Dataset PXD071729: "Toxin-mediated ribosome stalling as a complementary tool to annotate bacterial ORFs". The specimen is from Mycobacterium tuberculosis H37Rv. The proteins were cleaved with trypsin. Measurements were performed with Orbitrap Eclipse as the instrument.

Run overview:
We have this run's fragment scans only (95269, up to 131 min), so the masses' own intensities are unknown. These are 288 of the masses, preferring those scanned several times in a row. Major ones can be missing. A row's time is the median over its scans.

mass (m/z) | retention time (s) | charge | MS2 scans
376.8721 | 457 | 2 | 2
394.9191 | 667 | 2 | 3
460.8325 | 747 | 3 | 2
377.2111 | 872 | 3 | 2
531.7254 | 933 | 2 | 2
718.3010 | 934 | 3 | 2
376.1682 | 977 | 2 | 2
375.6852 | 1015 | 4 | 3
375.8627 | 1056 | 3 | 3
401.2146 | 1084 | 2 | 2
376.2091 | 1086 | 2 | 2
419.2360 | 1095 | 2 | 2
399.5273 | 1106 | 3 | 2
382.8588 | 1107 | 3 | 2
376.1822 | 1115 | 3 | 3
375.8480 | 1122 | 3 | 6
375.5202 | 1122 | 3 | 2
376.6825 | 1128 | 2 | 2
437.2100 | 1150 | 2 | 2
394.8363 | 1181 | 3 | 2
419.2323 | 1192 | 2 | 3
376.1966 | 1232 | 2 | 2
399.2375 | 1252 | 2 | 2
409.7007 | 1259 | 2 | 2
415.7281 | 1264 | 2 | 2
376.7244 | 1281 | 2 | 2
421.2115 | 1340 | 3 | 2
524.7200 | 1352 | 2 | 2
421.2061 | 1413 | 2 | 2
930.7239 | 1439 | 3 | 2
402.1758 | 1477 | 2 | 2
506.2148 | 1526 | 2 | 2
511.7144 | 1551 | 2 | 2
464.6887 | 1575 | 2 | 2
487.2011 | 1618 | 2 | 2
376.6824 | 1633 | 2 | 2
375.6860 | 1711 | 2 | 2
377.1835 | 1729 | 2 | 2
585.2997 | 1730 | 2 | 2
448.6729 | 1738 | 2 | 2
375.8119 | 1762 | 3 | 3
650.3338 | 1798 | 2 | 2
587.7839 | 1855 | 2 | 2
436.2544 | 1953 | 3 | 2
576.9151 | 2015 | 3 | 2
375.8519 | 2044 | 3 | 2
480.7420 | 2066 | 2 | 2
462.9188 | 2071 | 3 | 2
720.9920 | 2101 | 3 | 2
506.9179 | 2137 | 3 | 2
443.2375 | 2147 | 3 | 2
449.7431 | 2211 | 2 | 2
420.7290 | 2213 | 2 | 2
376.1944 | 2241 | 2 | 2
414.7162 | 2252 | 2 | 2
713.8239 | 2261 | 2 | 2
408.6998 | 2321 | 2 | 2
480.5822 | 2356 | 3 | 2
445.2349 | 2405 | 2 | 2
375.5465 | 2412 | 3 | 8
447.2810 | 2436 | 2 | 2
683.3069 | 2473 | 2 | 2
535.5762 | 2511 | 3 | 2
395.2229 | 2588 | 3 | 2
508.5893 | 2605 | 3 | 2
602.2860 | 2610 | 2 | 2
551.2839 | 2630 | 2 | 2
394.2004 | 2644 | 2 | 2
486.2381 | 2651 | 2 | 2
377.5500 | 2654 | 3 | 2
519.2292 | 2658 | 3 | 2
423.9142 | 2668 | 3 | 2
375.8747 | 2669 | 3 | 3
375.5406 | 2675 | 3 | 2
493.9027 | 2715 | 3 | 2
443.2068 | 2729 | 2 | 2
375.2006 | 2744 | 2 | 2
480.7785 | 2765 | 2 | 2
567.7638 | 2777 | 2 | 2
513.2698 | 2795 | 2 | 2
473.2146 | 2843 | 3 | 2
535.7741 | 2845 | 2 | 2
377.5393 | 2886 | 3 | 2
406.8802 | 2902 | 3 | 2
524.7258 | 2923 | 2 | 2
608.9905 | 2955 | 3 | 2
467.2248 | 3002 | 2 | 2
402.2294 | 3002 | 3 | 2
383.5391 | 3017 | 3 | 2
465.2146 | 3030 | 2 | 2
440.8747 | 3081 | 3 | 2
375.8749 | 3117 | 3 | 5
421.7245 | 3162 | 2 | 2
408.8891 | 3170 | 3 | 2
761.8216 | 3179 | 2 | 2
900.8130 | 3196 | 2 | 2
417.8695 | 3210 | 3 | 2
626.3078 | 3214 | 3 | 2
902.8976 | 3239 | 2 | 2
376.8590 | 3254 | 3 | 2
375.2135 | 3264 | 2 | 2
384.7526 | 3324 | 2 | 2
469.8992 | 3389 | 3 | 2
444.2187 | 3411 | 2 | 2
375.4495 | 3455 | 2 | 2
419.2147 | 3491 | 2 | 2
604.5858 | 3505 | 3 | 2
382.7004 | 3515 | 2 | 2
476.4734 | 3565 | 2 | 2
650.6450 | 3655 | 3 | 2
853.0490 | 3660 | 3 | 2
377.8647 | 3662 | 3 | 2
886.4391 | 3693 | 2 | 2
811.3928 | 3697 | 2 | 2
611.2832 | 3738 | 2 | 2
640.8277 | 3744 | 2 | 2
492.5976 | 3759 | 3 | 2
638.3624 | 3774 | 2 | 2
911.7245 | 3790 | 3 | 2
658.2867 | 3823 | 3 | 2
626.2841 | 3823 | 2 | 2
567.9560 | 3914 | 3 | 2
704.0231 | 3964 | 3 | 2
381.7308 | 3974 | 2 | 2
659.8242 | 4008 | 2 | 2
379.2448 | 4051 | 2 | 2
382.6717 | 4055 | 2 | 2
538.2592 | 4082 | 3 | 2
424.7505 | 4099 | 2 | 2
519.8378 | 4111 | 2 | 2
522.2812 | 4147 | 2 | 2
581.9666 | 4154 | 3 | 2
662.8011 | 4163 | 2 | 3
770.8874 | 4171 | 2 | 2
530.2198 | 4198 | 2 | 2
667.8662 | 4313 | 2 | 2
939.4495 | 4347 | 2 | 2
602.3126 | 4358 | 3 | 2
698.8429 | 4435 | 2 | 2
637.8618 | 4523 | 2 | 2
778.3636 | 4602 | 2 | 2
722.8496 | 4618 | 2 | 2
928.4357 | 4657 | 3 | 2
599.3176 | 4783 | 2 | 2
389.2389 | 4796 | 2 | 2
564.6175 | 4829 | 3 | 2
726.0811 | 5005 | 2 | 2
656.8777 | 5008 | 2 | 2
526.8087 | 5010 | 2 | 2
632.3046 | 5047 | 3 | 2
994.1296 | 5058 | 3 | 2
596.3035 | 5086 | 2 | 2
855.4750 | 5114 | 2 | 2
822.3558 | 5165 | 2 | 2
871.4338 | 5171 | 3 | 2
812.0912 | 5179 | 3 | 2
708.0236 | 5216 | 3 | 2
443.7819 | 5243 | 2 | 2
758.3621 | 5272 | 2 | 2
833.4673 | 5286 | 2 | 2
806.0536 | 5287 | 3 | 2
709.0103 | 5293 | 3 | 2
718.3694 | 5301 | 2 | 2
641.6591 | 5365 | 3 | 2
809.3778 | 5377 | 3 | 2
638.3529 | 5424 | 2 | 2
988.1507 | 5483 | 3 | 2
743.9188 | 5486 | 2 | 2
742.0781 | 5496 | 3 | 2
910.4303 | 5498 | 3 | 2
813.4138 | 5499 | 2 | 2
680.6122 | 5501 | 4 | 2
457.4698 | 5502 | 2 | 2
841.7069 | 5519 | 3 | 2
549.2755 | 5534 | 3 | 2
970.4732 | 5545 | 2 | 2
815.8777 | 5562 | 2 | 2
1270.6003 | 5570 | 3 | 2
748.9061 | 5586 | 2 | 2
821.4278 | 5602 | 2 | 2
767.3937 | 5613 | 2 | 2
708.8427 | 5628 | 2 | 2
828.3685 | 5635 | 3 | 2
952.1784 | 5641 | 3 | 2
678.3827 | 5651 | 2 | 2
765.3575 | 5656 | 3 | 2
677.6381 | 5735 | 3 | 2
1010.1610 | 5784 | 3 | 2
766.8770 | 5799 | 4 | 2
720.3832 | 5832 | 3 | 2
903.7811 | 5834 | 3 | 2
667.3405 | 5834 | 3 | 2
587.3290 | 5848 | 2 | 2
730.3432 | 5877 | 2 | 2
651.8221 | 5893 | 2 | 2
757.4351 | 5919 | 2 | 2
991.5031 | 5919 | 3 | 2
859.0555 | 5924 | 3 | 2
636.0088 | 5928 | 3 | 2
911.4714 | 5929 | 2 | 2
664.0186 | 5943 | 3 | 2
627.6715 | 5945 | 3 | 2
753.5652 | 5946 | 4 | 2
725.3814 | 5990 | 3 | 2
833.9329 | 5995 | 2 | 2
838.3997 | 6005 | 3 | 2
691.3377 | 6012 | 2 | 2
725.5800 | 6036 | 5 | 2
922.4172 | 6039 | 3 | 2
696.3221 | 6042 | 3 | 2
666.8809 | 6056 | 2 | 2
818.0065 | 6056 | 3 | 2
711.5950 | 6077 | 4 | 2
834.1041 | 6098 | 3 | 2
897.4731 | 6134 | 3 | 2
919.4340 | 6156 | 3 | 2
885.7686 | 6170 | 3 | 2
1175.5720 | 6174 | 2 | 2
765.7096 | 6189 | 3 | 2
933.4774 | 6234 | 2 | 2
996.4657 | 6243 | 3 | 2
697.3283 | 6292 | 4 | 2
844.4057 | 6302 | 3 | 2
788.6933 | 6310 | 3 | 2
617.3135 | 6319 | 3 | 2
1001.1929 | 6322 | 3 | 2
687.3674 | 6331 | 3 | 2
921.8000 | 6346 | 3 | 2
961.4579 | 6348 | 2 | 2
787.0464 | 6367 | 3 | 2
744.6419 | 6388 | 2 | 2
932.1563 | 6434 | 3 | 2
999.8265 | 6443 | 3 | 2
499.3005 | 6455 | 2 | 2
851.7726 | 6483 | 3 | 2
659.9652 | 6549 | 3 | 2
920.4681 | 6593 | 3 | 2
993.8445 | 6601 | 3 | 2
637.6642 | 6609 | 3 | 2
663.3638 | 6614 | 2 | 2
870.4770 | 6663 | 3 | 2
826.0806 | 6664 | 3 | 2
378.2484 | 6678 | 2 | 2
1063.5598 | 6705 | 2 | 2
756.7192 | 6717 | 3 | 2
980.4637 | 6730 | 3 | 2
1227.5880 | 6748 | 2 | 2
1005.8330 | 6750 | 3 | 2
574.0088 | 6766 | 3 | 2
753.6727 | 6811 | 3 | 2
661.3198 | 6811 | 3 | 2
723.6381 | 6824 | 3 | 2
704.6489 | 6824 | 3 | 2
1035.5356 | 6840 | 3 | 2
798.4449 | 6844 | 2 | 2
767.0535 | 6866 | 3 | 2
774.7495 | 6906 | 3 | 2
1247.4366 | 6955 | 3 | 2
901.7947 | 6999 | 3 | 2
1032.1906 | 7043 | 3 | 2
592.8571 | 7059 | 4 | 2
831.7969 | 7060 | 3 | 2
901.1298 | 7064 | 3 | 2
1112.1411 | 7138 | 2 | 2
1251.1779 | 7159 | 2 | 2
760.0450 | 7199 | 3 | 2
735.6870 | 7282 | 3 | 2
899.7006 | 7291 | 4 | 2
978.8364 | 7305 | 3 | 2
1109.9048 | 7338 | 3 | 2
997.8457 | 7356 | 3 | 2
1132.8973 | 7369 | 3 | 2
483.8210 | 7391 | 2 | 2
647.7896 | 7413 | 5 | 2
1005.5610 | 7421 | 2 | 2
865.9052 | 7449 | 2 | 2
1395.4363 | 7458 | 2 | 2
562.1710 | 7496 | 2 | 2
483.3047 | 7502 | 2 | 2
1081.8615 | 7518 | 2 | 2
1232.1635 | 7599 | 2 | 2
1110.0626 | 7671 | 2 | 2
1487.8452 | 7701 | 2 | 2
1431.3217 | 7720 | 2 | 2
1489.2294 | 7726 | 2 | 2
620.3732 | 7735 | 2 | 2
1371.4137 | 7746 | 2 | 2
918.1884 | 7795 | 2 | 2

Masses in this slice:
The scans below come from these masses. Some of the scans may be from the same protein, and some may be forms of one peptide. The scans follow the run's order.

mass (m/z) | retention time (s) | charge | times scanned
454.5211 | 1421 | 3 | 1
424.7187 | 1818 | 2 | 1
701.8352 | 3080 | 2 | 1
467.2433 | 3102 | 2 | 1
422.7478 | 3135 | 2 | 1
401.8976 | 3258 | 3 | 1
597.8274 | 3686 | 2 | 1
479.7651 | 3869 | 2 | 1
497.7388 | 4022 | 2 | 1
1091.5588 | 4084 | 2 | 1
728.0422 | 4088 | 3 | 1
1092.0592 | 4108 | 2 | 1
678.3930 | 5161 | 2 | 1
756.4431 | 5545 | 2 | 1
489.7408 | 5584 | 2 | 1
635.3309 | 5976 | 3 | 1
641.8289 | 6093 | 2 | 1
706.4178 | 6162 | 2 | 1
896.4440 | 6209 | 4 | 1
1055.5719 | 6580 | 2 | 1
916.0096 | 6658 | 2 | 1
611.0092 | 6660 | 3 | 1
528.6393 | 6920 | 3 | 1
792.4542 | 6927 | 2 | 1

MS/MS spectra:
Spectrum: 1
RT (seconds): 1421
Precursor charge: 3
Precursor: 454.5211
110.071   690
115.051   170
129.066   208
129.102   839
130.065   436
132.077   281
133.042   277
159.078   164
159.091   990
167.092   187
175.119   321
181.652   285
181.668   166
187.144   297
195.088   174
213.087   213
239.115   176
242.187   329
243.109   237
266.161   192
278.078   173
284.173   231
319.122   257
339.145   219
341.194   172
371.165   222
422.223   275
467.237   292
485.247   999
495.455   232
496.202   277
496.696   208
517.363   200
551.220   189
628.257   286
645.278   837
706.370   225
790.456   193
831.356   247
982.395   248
Assignments: imm(H) (110.071), y1-H2O (129.102), imm(C(cam)) (133.042), imm(W) (159.091), internal GH-CO (167.092), internal GH (195.088), b2 (243.109), y2-H2O (266.161), y2 (284.173), y3 (341.194), b3 (371.165), y5-H2O (467.237), y5 (485.247), y8++ (496.202), y9-H2O++ (551.220), y6-NH3 (628.257), y6 (645.278), y7 (831.356)
Proposed peptides:
  NQQC[Carbamidomethyl]WC[Carbamidomethyl]GSGHK	0.99
Protein: Conserved protein (Rv1944c, P95270)

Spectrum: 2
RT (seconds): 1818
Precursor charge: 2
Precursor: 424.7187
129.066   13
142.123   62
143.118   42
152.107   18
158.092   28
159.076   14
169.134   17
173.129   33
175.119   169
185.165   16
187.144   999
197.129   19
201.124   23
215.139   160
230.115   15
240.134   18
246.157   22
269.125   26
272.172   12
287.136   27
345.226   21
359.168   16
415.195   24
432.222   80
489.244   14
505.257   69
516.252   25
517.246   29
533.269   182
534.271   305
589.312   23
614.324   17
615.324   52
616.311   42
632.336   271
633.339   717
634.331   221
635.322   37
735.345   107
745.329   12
Assignments: y1-NH3 (158.092), y1 (175.119), a2 (187.144), b2-H2O (197.129), b2 (215.139), y2 (246.157), y3 (345.226), y6-H2O++ (359.168), y4 (505.257), y6 (735.345)
Proposed peptides:
  LTEC[Carbamidomethyl]VAR	0.99
Protein: Uncharacterized tRNA/rRNA methyltransferase Rv3579c (Rv3579c, P9WFY5)

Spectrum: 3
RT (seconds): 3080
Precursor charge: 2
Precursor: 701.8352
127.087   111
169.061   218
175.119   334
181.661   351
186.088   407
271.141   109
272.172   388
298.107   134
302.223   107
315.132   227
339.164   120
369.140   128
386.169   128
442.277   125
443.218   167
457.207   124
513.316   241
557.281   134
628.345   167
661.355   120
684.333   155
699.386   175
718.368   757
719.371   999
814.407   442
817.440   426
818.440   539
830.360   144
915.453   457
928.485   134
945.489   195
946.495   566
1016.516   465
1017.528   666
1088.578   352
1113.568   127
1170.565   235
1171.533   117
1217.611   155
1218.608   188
Assignments: y1 (175.119), y2 (272.172), y4 (442.277), y5 (513.316), y11++ (557.281), y6 (628.345), y7 (699.386), y8 (814.407), y9 (915.453), y10 (1016.516), y11 (1113.568), y12 (1170.565)
Proposed peptides:
  MTGPTTDADAAVPR	0.99
Protein: Transcriptional regulatory protein PdtaR (pdtaR, P9WGM3)
Probable second peptide in the scan: GQEAAQVGAAAC[Carbamidomethyl]LR, charge 2, m/z 701.35; its peaks: b2 (186.088), b3 (315.132), b4 (386.169), b5 (457.207), b7 (684.333), y7 (718.368), y8 (817.440), y9 (945.489)

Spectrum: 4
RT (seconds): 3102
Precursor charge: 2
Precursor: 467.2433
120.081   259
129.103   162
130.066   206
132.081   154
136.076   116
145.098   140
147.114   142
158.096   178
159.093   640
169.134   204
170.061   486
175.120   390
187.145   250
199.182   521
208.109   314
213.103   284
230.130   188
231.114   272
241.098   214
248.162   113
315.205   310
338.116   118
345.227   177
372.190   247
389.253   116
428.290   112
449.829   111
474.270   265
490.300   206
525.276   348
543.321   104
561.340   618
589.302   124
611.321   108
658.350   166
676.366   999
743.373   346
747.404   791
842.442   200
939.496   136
Assignments: y1-NH3 (158.096), imm(W) (159.093), y1 (175.120), a2 (230.130), y3 (389.253), y4 (490.300), y5 (561.340), y6-H2O (658.350), y6 (676.366), y7 (747.404)
Proposed peptides:
  WADATLTR	0.99
Protein: Medium/long-chain-fatty-acid--[acyl-carrier-protein] ligase MbtM (mbtM, P9WQ41)

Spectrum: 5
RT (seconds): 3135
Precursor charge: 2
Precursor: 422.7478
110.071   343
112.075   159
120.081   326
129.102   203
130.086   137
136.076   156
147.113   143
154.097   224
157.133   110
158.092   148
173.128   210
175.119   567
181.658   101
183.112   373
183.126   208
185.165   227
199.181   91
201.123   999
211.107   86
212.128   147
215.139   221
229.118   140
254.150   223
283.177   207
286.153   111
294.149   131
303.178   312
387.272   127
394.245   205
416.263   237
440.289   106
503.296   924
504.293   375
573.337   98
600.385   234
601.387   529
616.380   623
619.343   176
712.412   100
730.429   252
Assignments: y1-NH3 (158.092), y1 (175.119), a2 (201.123), b2-H2O (211.107), b2 (229.118), y3-NH3 (286.153), y3 (303.178), y4 (416.263), y5 (503.296), y6 (616.380)
Proposed peptides:
  EVISIAGR	0.99
Protein: Medium/long-chain-fatty-acid--[acyl-carrier-protein] ligase MbtM (mbtM, P9WQ41)

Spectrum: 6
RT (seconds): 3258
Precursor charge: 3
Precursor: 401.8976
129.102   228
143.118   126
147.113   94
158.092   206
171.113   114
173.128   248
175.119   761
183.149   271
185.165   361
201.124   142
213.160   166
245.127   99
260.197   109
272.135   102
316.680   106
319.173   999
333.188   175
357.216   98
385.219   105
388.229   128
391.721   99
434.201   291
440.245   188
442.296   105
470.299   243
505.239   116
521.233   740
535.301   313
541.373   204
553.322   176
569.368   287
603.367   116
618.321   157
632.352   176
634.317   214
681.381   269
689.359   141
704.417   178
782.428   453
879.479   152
Assignments: y1-NH3 (158.092), internal LS-CO (173.128), y1 (175.119), internal LV-CO (185.165), internal LS (201.124), internal LV (213.160), y2-NH3 (245.127), y3 (319.173), b3 (357.216), y4 (434.201), b4 (470.299), y5 (521.233), a5 (541.373), b5 (569.368), y6 (634.317)
Proposed peptides:
  KVELVLSDGSR with an M+1 precursor	0.99
Protein: Ribosome maturation factor RimP (rimP, P9WH17)

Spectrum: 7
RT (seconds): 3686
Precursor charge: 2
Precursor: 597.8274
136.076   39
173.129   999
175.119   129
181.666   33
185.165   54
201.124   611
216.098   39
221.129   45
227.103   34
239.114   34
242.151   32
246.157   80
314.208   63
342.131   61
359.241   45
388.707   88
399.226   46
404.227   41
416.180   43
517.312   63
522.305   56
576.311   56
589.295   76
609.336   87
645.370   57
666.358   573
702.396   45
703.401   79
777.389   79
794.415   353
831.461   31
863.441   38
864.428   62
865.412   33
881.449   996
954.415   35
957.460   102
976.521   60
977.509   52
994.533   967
Assignments: imm(Y) (136.076), a2 (173.129), y1 (175.119), b2 (201.124), internal SQ (216.098), y2 (246.157), b3 (314.208), y3 (359.241), y7-H2O++ (388.707), y4 (522.305), y5 (609.336), y6 (666.358), y7-NH3 (777.389), y7 (794.415), y8-H2O (863.441), y8-NH3 (864.428), y8 (881.449), y9-H2O (976.521), y9-NH3 (977.509), y9 (994.533)
Proposed peptides:
  TVLSQGSYLAR	0.99
Protein: Medium/long-chain-fatty-acid--[acyl-carrier-protein] ligase MbtM (mbtM, P9WQ41)

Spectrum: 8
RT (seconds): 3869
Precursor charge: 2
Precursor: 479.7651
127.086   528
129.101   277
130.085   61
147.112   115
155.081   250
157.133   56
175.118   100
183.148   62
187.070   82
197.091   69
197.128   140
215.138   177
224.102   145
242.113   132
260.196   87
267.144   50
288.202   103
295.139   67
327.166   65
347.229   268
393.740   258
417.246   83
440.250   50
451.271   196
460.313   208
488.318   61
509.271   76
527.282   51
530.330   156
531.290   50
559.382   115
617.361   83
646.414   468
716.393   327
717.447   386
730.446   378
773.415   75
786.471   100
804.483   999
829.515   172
Assignments: y1 (175.118), a2 (215.138), y2 (288.202), y3 (417.246), y4 (530.330), y6 (716.393)
Proposed peptides:
  EIGEIEIR	0.90
Protein: Medium/long-chain-fatty-acid--[acyl-carrier-protein] ligase MbtM (mbtM, P9WQ41)
Probable second peptide in the scan: GPSASVLSLK, charge 2, m/z 479.78; its peaks: y1 (147.112), b2 (155.081), b3 (242.113), y2 (260.196), y3 (347.229), y4 (460.313), y5 (559.382), y6 (646.414), y7 (717.447), y8 (804.483)

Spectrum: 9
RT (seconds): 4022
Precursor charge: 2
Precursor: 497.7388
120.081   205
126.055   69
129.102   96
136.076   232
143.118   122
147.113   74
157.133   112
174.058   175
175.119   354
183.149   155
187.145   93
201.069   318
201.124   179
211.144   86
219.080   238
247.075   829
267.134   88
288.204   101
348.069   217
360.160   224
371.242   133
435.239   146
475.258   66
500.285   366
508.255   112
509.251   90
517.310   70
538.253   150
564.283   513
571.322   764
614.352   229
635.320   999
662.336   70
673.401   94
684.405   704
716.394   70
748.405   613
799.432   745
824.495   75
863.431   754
Assignments: y1 (175.119), a2 (219.080), b2 (247.075), y2 (288.204), b3 (360.160), y3-CH4SO (371.242), y3 (435.239), y4-CH4SO (500.285), y4 (564.283), y5-CH4SO (571.322), y5 (635.320), y6-CH4SO (684.405), y6 (748.405), y7-CH4SO (799.432), y7 (863.431)
Proposed peptides:
  MDLAEM[Oxidation]LR	0.99
Protein: Transcriptional regulatory protein PdtaR (pdtaR, P9WGM3)

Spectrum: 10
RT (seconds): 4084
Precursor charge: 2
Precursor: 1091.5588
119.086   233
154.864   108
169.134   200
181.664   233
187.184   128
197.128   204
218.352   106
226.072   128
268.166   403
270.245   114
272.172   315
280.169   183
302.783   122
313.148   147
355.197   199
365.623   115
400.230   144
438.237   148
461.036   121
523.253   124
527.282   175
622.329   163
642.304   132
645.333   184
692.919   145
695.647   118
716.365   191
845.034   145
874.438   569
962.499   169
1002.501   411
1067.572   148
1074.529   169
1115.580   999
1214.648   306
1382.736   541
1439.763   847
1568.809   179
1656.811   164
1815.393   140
Assignments: internal PV-CO (169.134), internal PV (197.128), internal PVA (268.166), y2 (272.172), internal PVAS (355.197), y4 (400.230), b5-H2O (438.237), b6 (527.282), y7 (645.333), y8 (716.365), y10 (874.438), y11 (1002.501), y12 (1115.580), y13 (1214.648), y15 (1382.736), y16 (1439.763), y17 (1568.809)
Proposed peptides:
  SATPVASEGPAVLQGTAGSTGAPR	0.99
Protein: Medium/long-chain-fatty-acid--[acyl-carrier-protein] ligase MbtM (mbtM, P9WQ41)

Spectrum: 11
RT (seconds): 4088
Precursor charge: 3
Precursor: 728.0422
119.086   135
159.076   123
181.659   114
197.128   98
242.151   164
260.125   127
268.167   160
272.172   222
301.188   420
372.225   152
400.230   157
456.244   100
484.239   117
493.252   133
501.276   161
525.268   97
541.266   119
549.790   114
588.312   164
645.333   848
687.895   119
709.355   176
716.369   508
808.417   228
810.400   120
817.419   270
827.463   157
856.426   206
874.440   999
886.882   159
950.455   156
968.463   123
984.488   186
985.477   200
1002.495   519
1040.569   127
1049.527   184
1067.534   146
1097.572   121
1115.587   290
Same neutral mass as scan 10, in a different charge state and at about the same time. Recurring here: scan 10's y2, y4, y7, y8, y10, y11 and y12.
Assignments: b2 (159.076), internal PV (197.128), internal LQ (242.151), b3 (260.125), internal PVA (268.167), y2 (272.172), y4 (400.230), b5 (456.244), internal PVASE (484.239), y5 (501.276), internal PVASEG (541.266), y6 (588.312), y7 (645.333), y8 (716.369), y9 (817.419), y10-H2O (856.426), y10 (874.440), b11-H2O (950.455), b11 (968.463), y11-H2O (984.488), y11-NH3 (985.477), y11 (1002.495), b12-H2O (1049.527), b12 (1067.534), y12-H2O (1097.572), y12 (1115.587)
Proposed peptides:
  SATPVASEGPAVLQGTAGSTGAPR	0.99
Protein: Medium/long-chain-fatty-acid--[acyl-carrier-protein] ligase MbtM (mbtM, P9WQ41)

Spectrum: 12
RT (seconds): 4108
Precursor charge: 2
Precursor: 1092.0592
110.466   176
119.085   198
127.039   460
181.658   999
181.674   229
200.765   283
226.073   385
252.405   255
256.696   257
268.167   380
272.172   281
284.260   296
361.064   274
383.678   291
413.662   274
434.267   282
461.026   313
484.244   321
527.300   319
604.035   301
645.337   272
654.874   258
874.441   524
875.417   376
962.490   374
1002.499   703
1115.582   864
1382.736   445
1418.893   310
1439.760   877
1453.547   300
Assignments: internal PVA (268.167), y2 (272.172), internal PVASE (484.244), y7 (645.337), y10 (874.441), y11 (1002.499), y12 (1115.582), y15 (1382.736), y16 (1439.760)
Proposed peptides:
  SATPVASEGPAVLQGTAGSTGAPR with an M+1 precursor	0.90
Protein: Medium/long-chain-fatty-acid--[acyl-carrier-protein] ligase MbtM (mbtM, P9WQ41)

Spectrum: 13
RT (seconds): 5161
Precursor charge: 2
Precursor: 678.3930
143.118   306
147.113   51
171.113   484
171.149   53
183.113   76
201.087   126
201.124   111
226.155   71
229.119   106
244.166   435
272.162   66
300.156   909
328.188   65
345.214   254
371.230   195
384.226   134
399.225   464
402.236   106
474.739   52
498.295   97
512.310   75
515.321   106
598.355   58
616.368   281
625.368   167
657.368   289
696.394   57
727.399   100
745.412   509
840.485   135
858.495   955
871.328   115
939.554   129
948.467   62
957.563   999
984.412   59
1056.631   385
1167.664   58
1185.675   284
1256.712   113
Assignments: a2 (143.118), y1 (147.113), b2 (171.113), internal AE (201.087), internal EV-CO (201.124), y2-H2O (226.155), internal EV (229.119), y2 (244.166), a3 (272.162), b3 (300.156), y3-NH3 (328.188), y3 (345.214), a4 (371.230), y4-H2O (384.226), b4 (399.225), y4 (402.236), b5 (498.295), y5 (515.321), y6-H2O (598.355), y6 (616.368), y7-H2O (727.399), y7 (745.412), y8-H2O (840.485), y8 (858.495), y9-H2O (939.554), y9 (957.563), y10 (1056.631), y11-H2O (1167.664), y11 (1185.675), y12 (1256.712)
Proposed peptides:
  VAEVVLETLGTPK	0.99
Protein: Transcriptional regulatory protein PdtaR (pdtaR, P9WGM3)

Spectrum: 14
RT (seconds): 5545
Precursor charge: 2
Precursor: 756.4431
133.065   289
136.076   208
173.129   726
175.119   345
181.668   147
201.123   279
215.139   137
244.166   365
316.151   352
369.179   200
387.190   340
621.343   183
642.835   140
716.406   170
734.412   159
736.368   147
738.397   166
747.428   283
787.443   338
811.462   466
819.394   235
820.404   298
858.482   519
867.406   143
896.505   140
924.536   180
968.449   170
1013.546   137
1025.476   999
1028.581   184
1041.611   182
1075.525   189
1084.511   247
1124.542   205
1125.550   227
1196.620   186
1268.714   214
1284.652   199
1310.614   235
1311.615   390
Assignments: y2 (244.166), precursor-H2O++ (747.428), y8 (858.482), b8 (896.505), b12 (1268.714)
Proposed peptides:
  RVAEVVLETLGTPK	0.60
  another sequence or form	0.40
Protein: Transcriptional regulatory protein PdtaR (pdtaR, P9WGM3), if the peptide is right

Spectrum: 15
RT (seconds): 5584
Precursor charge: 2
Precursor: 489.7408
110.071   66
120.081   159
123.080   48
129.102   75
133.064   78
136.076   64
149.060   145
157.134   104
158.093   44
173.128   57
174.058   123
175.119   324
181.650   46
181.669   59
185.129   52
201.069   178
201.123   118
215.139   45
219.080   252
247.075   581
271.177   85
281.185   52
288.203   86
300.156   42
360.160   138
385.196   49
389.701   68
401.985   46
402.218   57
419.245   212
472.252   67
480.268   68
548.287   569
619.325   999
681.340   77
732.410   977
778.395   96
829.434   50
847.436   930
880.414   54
Compared with scan 9, this peptide measures about 16.00 Da lighter. The peaks in common include that scan's b2, b3, y1 and y2. Moved by the same mass: that scan's y3 to 419.245, y4 to 548.287, y5 to 619.325, y6 to 732.410, y7 to 847.436.
Assignments: internal LA-CO (157.134), y1-NH3 (158.093), y1 (175.119), internal LA (185.129), a2 (219.080), b2 (247.075), y2-NH3 (271.177), y2 (288.203), internal DLA (300.156), b3 (360.160), y3-NH3 (402.218), y3 (419.245), y4 (548.287), y5 (619.325), y6 (732.410), y7 (847.436)
Proposed peptides:
  MDLAEMLR	0.99
Protein: Transcriptional regulatory protein PdtaR (pdtaR, P9WGM3)

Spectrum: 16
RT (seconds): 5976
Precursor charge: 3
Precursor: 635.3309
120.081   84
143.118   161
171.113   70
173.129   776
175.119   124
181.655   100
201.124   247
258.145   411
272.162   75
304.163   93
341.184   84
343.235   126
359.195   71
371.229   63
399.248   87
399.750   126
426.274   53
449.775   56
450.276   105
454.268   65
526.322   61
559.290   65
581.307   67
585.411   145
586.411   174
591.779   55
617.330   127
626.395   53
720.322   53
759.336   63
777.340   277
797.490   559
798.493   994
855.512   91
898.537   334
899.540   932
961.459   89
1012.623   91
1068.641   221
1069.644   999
Assignments: y1 (175.119), y2 (304.163), y6 (720.322), y7-H2O (759.336), y7 (777.340), y9 (961.459)
Proposed peptides:
  AGVPATALYVALGTEADER	0.90
Protein: Uncharacterized tRNA/rRNA methyltransferase Rv3579c (Rv3579c, P9WFY5)
Probable second peptide in the scan: SIGITPDALILR, charge 2, m/z 634.88; its peaks: b2 (201.124), b3 (258.145), b4 (371.229), y5 (585.411), y7 (797.490), y8 (898.537), y10 (1068.641)

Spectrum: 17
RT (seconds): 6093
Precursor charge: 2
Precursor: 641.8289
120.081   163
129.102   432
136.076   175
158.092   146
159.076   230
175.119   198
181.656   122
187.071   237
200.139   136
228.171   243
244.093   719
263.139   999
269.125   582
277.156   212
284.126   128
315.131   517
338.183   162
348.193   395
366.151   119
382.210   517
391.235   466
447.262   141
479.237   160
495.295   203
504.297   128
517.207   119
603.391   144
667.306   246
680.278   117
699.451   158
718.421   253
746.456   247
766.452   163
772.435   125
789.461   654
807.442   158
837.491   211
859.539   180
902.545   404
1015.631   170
Assignments: imm(F) (120.081), imm(Y) (136.076), a2 (159.076), b2 (187.071), b3 (244.093), y2 (263.139), b4 (315.131), internal AYL (348.193), internal MAY (366.151), y3 (391.235), internal AYLV (447.262), b6 (517.207), y5 (603.391), b7 (680.278), y6 (766.452), y7 (837.491)
Proposed peptides:
  DAGAMAYLVKPF	0.99
Protein: Transcriptional regulatory protein PdtaR (pdtaR, P9WGM3)

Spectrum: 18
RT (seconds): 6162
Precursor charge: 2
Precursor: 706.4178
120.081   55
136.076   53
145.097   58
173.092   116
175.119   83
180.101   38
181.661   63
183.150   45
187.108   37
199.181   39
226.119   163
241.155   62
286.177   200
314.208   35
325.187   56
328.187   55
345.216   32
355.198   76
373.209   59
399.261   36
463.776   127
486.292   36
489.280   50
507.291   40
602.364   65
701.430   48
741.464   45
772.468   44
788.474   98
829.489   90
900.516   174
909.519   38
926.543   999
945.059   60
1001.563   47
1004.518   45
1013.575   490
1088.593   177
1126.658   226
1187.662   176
Assignments: a2 (145.097), b2 (173.092), y1 (175.119), internal PGA (226.119), b3 (286.177), internal ILS (314.208), internal PGAV (325.187), internal LSPG (355.198), b4 (399.261), y9++ (463.776), b5 (486.292), y4 (489.280), y10++ (507.291), y5 (602.364), y6 (701.430), y7 (772.468), y8 (829.489), y9-NH3 (909.519), y9 (926.543), y10 (1013.575), y11 (1126.658)
Proposed peptides:
  TAILSPGAVLSNLR	0.99
Protein: Medium/long-chain-fatty-acid--[acyl-carrier-protein] ligase MbtM (mbtM, P9WQ41)

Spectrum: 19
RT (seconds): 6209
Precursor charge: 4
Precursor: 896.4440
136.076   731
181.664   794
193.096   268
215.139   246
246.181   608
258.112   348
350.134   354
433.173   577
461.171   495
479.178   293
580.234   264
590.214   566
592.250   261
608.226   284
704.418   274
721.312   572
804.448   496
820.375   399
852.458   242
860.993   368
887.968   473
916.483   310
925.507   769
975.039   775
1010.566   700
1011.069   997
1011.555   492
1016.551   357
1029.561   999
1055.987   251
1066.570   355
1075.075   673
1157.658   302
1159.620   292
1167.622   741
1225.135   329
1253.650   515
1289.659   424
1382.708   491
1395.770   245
Assignments: imm(Y) (136.076), y2 (246.181), internal EGY (350.134), b4-H2O (461.171), b4 (479.178), b5-H2O (590.214), b5 (608.226), y12++ (704.418), b6 (721.312), y14++ (804.448), b7 (820.375), y15-NH3++ (852.458), y15++ (860.993), y16++ (925.507), y17++ (975.039), y18++ (1010.566), y18++ iso1 (1011.069), y9-H2O (1011.555), y9 (1029.561), y19-NH3++ (1066.570), y19++ (1075.075), y10 (1157.658), y21++ (1167.622), y22++ (1225.135), y23++ (1253.650)
Proposed peptides:
  EEGYEIVGEAGDGQEAVELAELHKPDLVIMDVK	0.99
Protein: Transcriptional regulatory protein PdtaR (pdtaR, P9WGM3)

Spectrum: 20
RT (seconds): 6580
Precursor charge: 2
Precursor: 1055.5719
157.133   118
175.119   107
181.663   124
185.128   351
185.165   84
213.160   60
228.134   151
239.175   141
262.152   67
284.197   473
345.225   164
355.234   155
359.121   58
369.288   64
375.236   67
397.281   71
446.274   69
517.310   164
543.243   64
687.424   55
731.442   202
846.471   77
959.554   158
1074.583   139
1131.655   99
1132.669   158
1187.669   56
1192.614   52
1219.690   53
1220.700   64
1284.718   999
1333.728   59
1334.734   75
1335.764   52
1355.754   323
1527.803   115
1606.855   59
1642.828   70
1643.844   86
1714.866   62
Assignments: a2 (157.133), y1 (175.119), b2 (185.128), internal VI-CO (185.165), internal VI (213.160), y2 (262.152), b3 (284.197), internal AVIA (355.234), internal ADGD (359.121), a4 (369.288), y3 (375.236), b4 (397.281), y4 (446.274), y5 (517.310), y7 (731.442), y8 (846.471), y9 (959.554), y10 (1074.583), y11 (1187.669), y12 (1284.718), y13 (1355.754), y15 (1527.803), y16 (1642.828), y16 iso1 (1643.844)
Proposed peptides:
  IAVIADGDAPLDLDTIAALSR	0.99
Protein: Ribosome maturation factor RimP (rimP, P9WH17)

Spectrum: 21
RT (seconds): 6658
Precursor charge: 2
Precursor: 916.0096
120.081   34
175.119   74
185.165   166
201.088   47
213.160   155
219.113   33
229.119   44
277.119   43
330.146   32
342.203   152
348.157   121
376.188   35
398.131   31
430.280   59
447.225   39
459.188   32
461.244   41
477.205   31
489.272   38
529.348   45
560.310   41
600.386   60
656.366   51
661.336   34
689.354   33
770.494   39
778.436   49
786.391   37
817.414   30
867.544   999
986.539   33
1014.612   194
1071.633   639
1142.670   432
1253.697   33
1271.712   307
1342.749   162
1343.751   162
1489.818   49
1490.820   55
Assignments: imm(F) (120.081), y1 (175.119), a2 (185.165), internal AE (201.088), b2 (213.160), internal FA (219.113), internal VE (229.119), internal EF (277.119), internal EFA-H2O (330.146), b3 (342.203), internal EFA (348.157), internal VEF (376.188), y4 (430.280), internal VEFA (447.225), b4 (489.272), y5 (529.348), b5 (560.310), y6 (600.386), b6 (689.354), y8 (770.494), b8 (817.414), y9 (867.544), y10 (1014.612), y11 (1071.633), y12 (1142.670), y13-H2O (1253.697), y13 (1271.712), y14 (1342.749), y14 iso1 (1343.751), y15 (1489.818), y15 iso1 (1490.820)
Proposed peptides:
  LVEFAEAGFPGLAVAAIR	0.99
Protein: Conserved protein (Rv1944c, P95270)

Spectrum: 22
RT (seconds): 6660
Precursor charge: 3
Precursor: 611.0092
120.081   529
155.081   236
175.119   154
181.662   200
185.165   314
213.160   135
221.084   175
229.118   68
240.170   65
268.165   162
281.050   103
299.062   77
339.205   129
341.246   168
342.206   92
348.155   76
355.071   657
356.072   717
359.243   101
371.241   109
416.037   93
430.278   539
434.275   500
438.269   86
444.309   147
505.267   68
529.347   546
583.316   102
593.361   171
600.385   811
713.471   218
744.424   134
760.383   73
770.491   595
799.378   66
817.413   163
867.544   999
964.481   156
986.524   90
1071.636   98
Same neutral mass as scan 21, at another charge and at about the same time. Recurring here: that scan's b8, y1, y4, y5, y6, y8, y9 and y11.
Assignments: imm(F) (120.081), internal PG (155.081), y1 (175.119), a2 (185.165), b2 (213.160), internal VE (229.118), internal PGL (268.165), internal PGLA (339.205), b3 (342.206), internal EFA (348.155), y3 (359.243), y4 (430.278), y9++ (434.275), internal PGLAV (438.269), y5 (529.347), y6 (600.385), y7 (713.471), b7 (760.383), y8 (770.491), b8 (817.413), y9 (867.544), b9 (964.481), y11 (1071.636)
Proposed peptides:
  LVEFAEAGFPGLAVAAIR	0.99
Protein: Conserved protein (Rv1944c, P95270)

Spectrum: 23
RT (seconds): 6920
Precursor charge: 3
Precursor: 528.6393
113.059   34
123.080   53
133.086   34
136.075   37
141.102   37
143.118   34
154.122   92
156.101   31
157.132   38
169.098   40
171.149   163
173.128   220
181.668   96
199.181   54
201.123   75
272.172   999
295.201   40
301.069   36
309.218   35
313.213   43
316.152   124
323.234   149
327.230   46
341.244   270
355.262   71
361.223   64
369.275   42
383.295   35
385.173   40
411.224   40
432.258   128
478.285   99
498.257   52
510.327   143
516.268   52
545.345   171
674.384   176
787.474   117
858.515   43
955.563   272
Assignments: a2 (173.128), b2 (201.123), internal ISD (316.152), y3 (361.223), b4-H2O (385.173), internal PAIE (411.224), y4 (432.258), y9++ (478.285), b5-H2O (498.257), b5 (516.268), y5 (545.345), y6 (674.384), y7 (787.474), y8 (858.515), y9 (955.563)
Proposed peptides:
  SISDLIPAIELAVSR	0.99
Protein: Transcriptional regulatory protein PdtaR (pdtaR, P9WGM3)

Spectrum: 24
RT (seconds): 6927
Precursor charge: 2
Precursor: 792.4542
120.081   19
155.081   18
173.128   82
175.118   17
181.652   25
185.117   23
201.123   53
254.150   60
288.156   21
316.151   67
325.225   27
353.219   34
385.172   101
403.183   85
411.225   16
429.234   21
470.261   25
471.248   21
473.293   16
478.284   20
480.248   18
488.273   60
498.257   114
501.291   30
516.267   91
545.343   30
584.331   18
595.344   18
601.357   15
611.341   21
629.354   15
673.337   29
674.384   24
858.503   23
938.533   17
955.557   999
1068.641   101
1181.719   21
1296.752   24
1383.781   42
The same neutral mass as scan 23, in a different charge state and at about the same time. Shared peaks include scan 23's b2, b5, y5, y6, y8, y9 and y9++.
Assignments: a2 (173.128), y1 (175.118), b2 (201.123), b3 (288.156), internal ISD (316.151), b4-H2O (385.172), b4 (403.183), internal PAIE (411.225), internal ISDL (429.234), y9++ (478.284), a5 (488.273), b5-H2O (498.257), b5 (516.267), y5 (545.343), internal PAIELA (595.344), a6 (601.357), b6-H2O (611.341), b6 (629.354), y6 (674.384), y8 (858.503), y9-NH3 (938.533), y9 (955.557), y10 (1068.641), y11 (1181.719), y12 (1296.752), y13 (1383.781)
Proposed peptides:
  SISDLIPAIELAVSR	0.99
Protein: Transcriptional regulatory protein PdtaR (pdtaR, P9WGM3)

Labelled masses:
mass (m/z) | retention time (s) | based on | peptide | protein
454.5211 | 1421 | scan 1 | NQQC[Carbamidomethyl]WC[Carbamidomethyl]GSGHK | Conserved protein (P95270)
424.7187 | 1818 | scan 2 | LTEC[Carbamidomethyl]VAR | Rv3579c
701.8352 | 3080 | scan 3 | MTGPTTDADAAVPR | pdtaR
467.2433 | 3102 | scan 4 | WADATLTR | mbtM
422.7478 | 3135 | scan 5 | EVISIAGR | mbtM
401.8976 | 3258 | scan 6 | KVELVLSDGSR with an M+1 precursor | rimP
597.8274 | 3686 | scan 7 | TVLSQGSYLAR | mbtM
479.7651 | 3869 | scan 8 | EIGEIEIR | mbtM
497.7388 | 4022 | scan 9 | MDLAEM[Oxidation]LR | pdtaR
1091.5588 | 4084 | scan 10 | SATPVASEGPAVLQGTAGSTGAPR | mbtM
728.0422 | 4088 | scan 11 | SATPVASEGPAVLQGTAGSTGAPR | mbtM
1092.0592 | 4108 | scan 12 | SATPVASEGPAVLQGTAGSTGAPR with an M+1 precursor | mbtM
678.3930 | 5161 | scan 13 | VAEVVLETLGTPK | pdtaR
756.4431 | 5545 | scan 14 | RVAEVVLETLGTPK (uncertain) | pdtaR, if the peptide is right
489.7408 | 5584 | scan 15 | MDLAEMLR | pdtaR
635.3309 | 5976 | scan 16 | AGVPATALYVALGTEADER | Rv3579c
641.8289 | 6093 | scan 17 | DAGAMAYLVKPF | pdtaR
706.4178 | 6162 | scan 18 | TAILSPGAVLSNLR | mbtM
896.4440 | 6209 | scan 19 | EEGYEIVGEAGDGQEAVELAELHKPDLVIMDVK | pdtaR
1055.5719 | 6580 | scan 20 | IAVIADGDAPLDLDTIAALSR | rimP
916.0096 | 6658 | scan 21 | LVEFAEAGFPGLAVAAIR | Conserved protein (P95270)
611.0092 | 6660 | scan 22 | LVEFAEAGFPGLAVAAIR | Conserved protein (P95270)
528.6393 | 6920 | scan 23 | SISDLIPAIELAVSR | pdtaR
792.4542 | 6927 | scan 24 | SISDLIPAIELAVSR | pdtaR

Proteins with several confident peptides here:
- Scans 1, 21 and 22: 2 peptides of Conserved protein (Rv1944c, P95270). These scans cover residues 108-125 and 169-179 of its 196 residues.
- Scans 2 and 16: 2 peptides of Uncharacterized tRNA/rRNA methyltransferase Rv3579c (Rv3579c, P9WFY5). These scans cover residues 82-107 of its 322 residues.
- Scans 3, 9, 13, 15, 17, 19, 23 and 24: 6 peptides of Transcriptional regulatory protein PdtaR (pdtaR, P9WGM3). These scans cover residues 1-14, 27-67, 105-131 and 191-203 of its 205 residues. Scan 14 may belong here too.
- Scans 4, 5, 7, 8, 10, 11, 12 and 18: 6 peptides of Medium/long-chain-fatty-acid--[acyl-carrier-protein] ligase MbtM (mbtM, P9WQ41). These scans cover residues 96-103, 111-121, 144-181, 368-375 and 416-423 of its 521 residues.
- Scans 6 and 20: 2 peptides of Ribosome maturation factor RimP (rimP, P9WH17). These scans cover residues 40-60 and 105-115 of its 183 residues.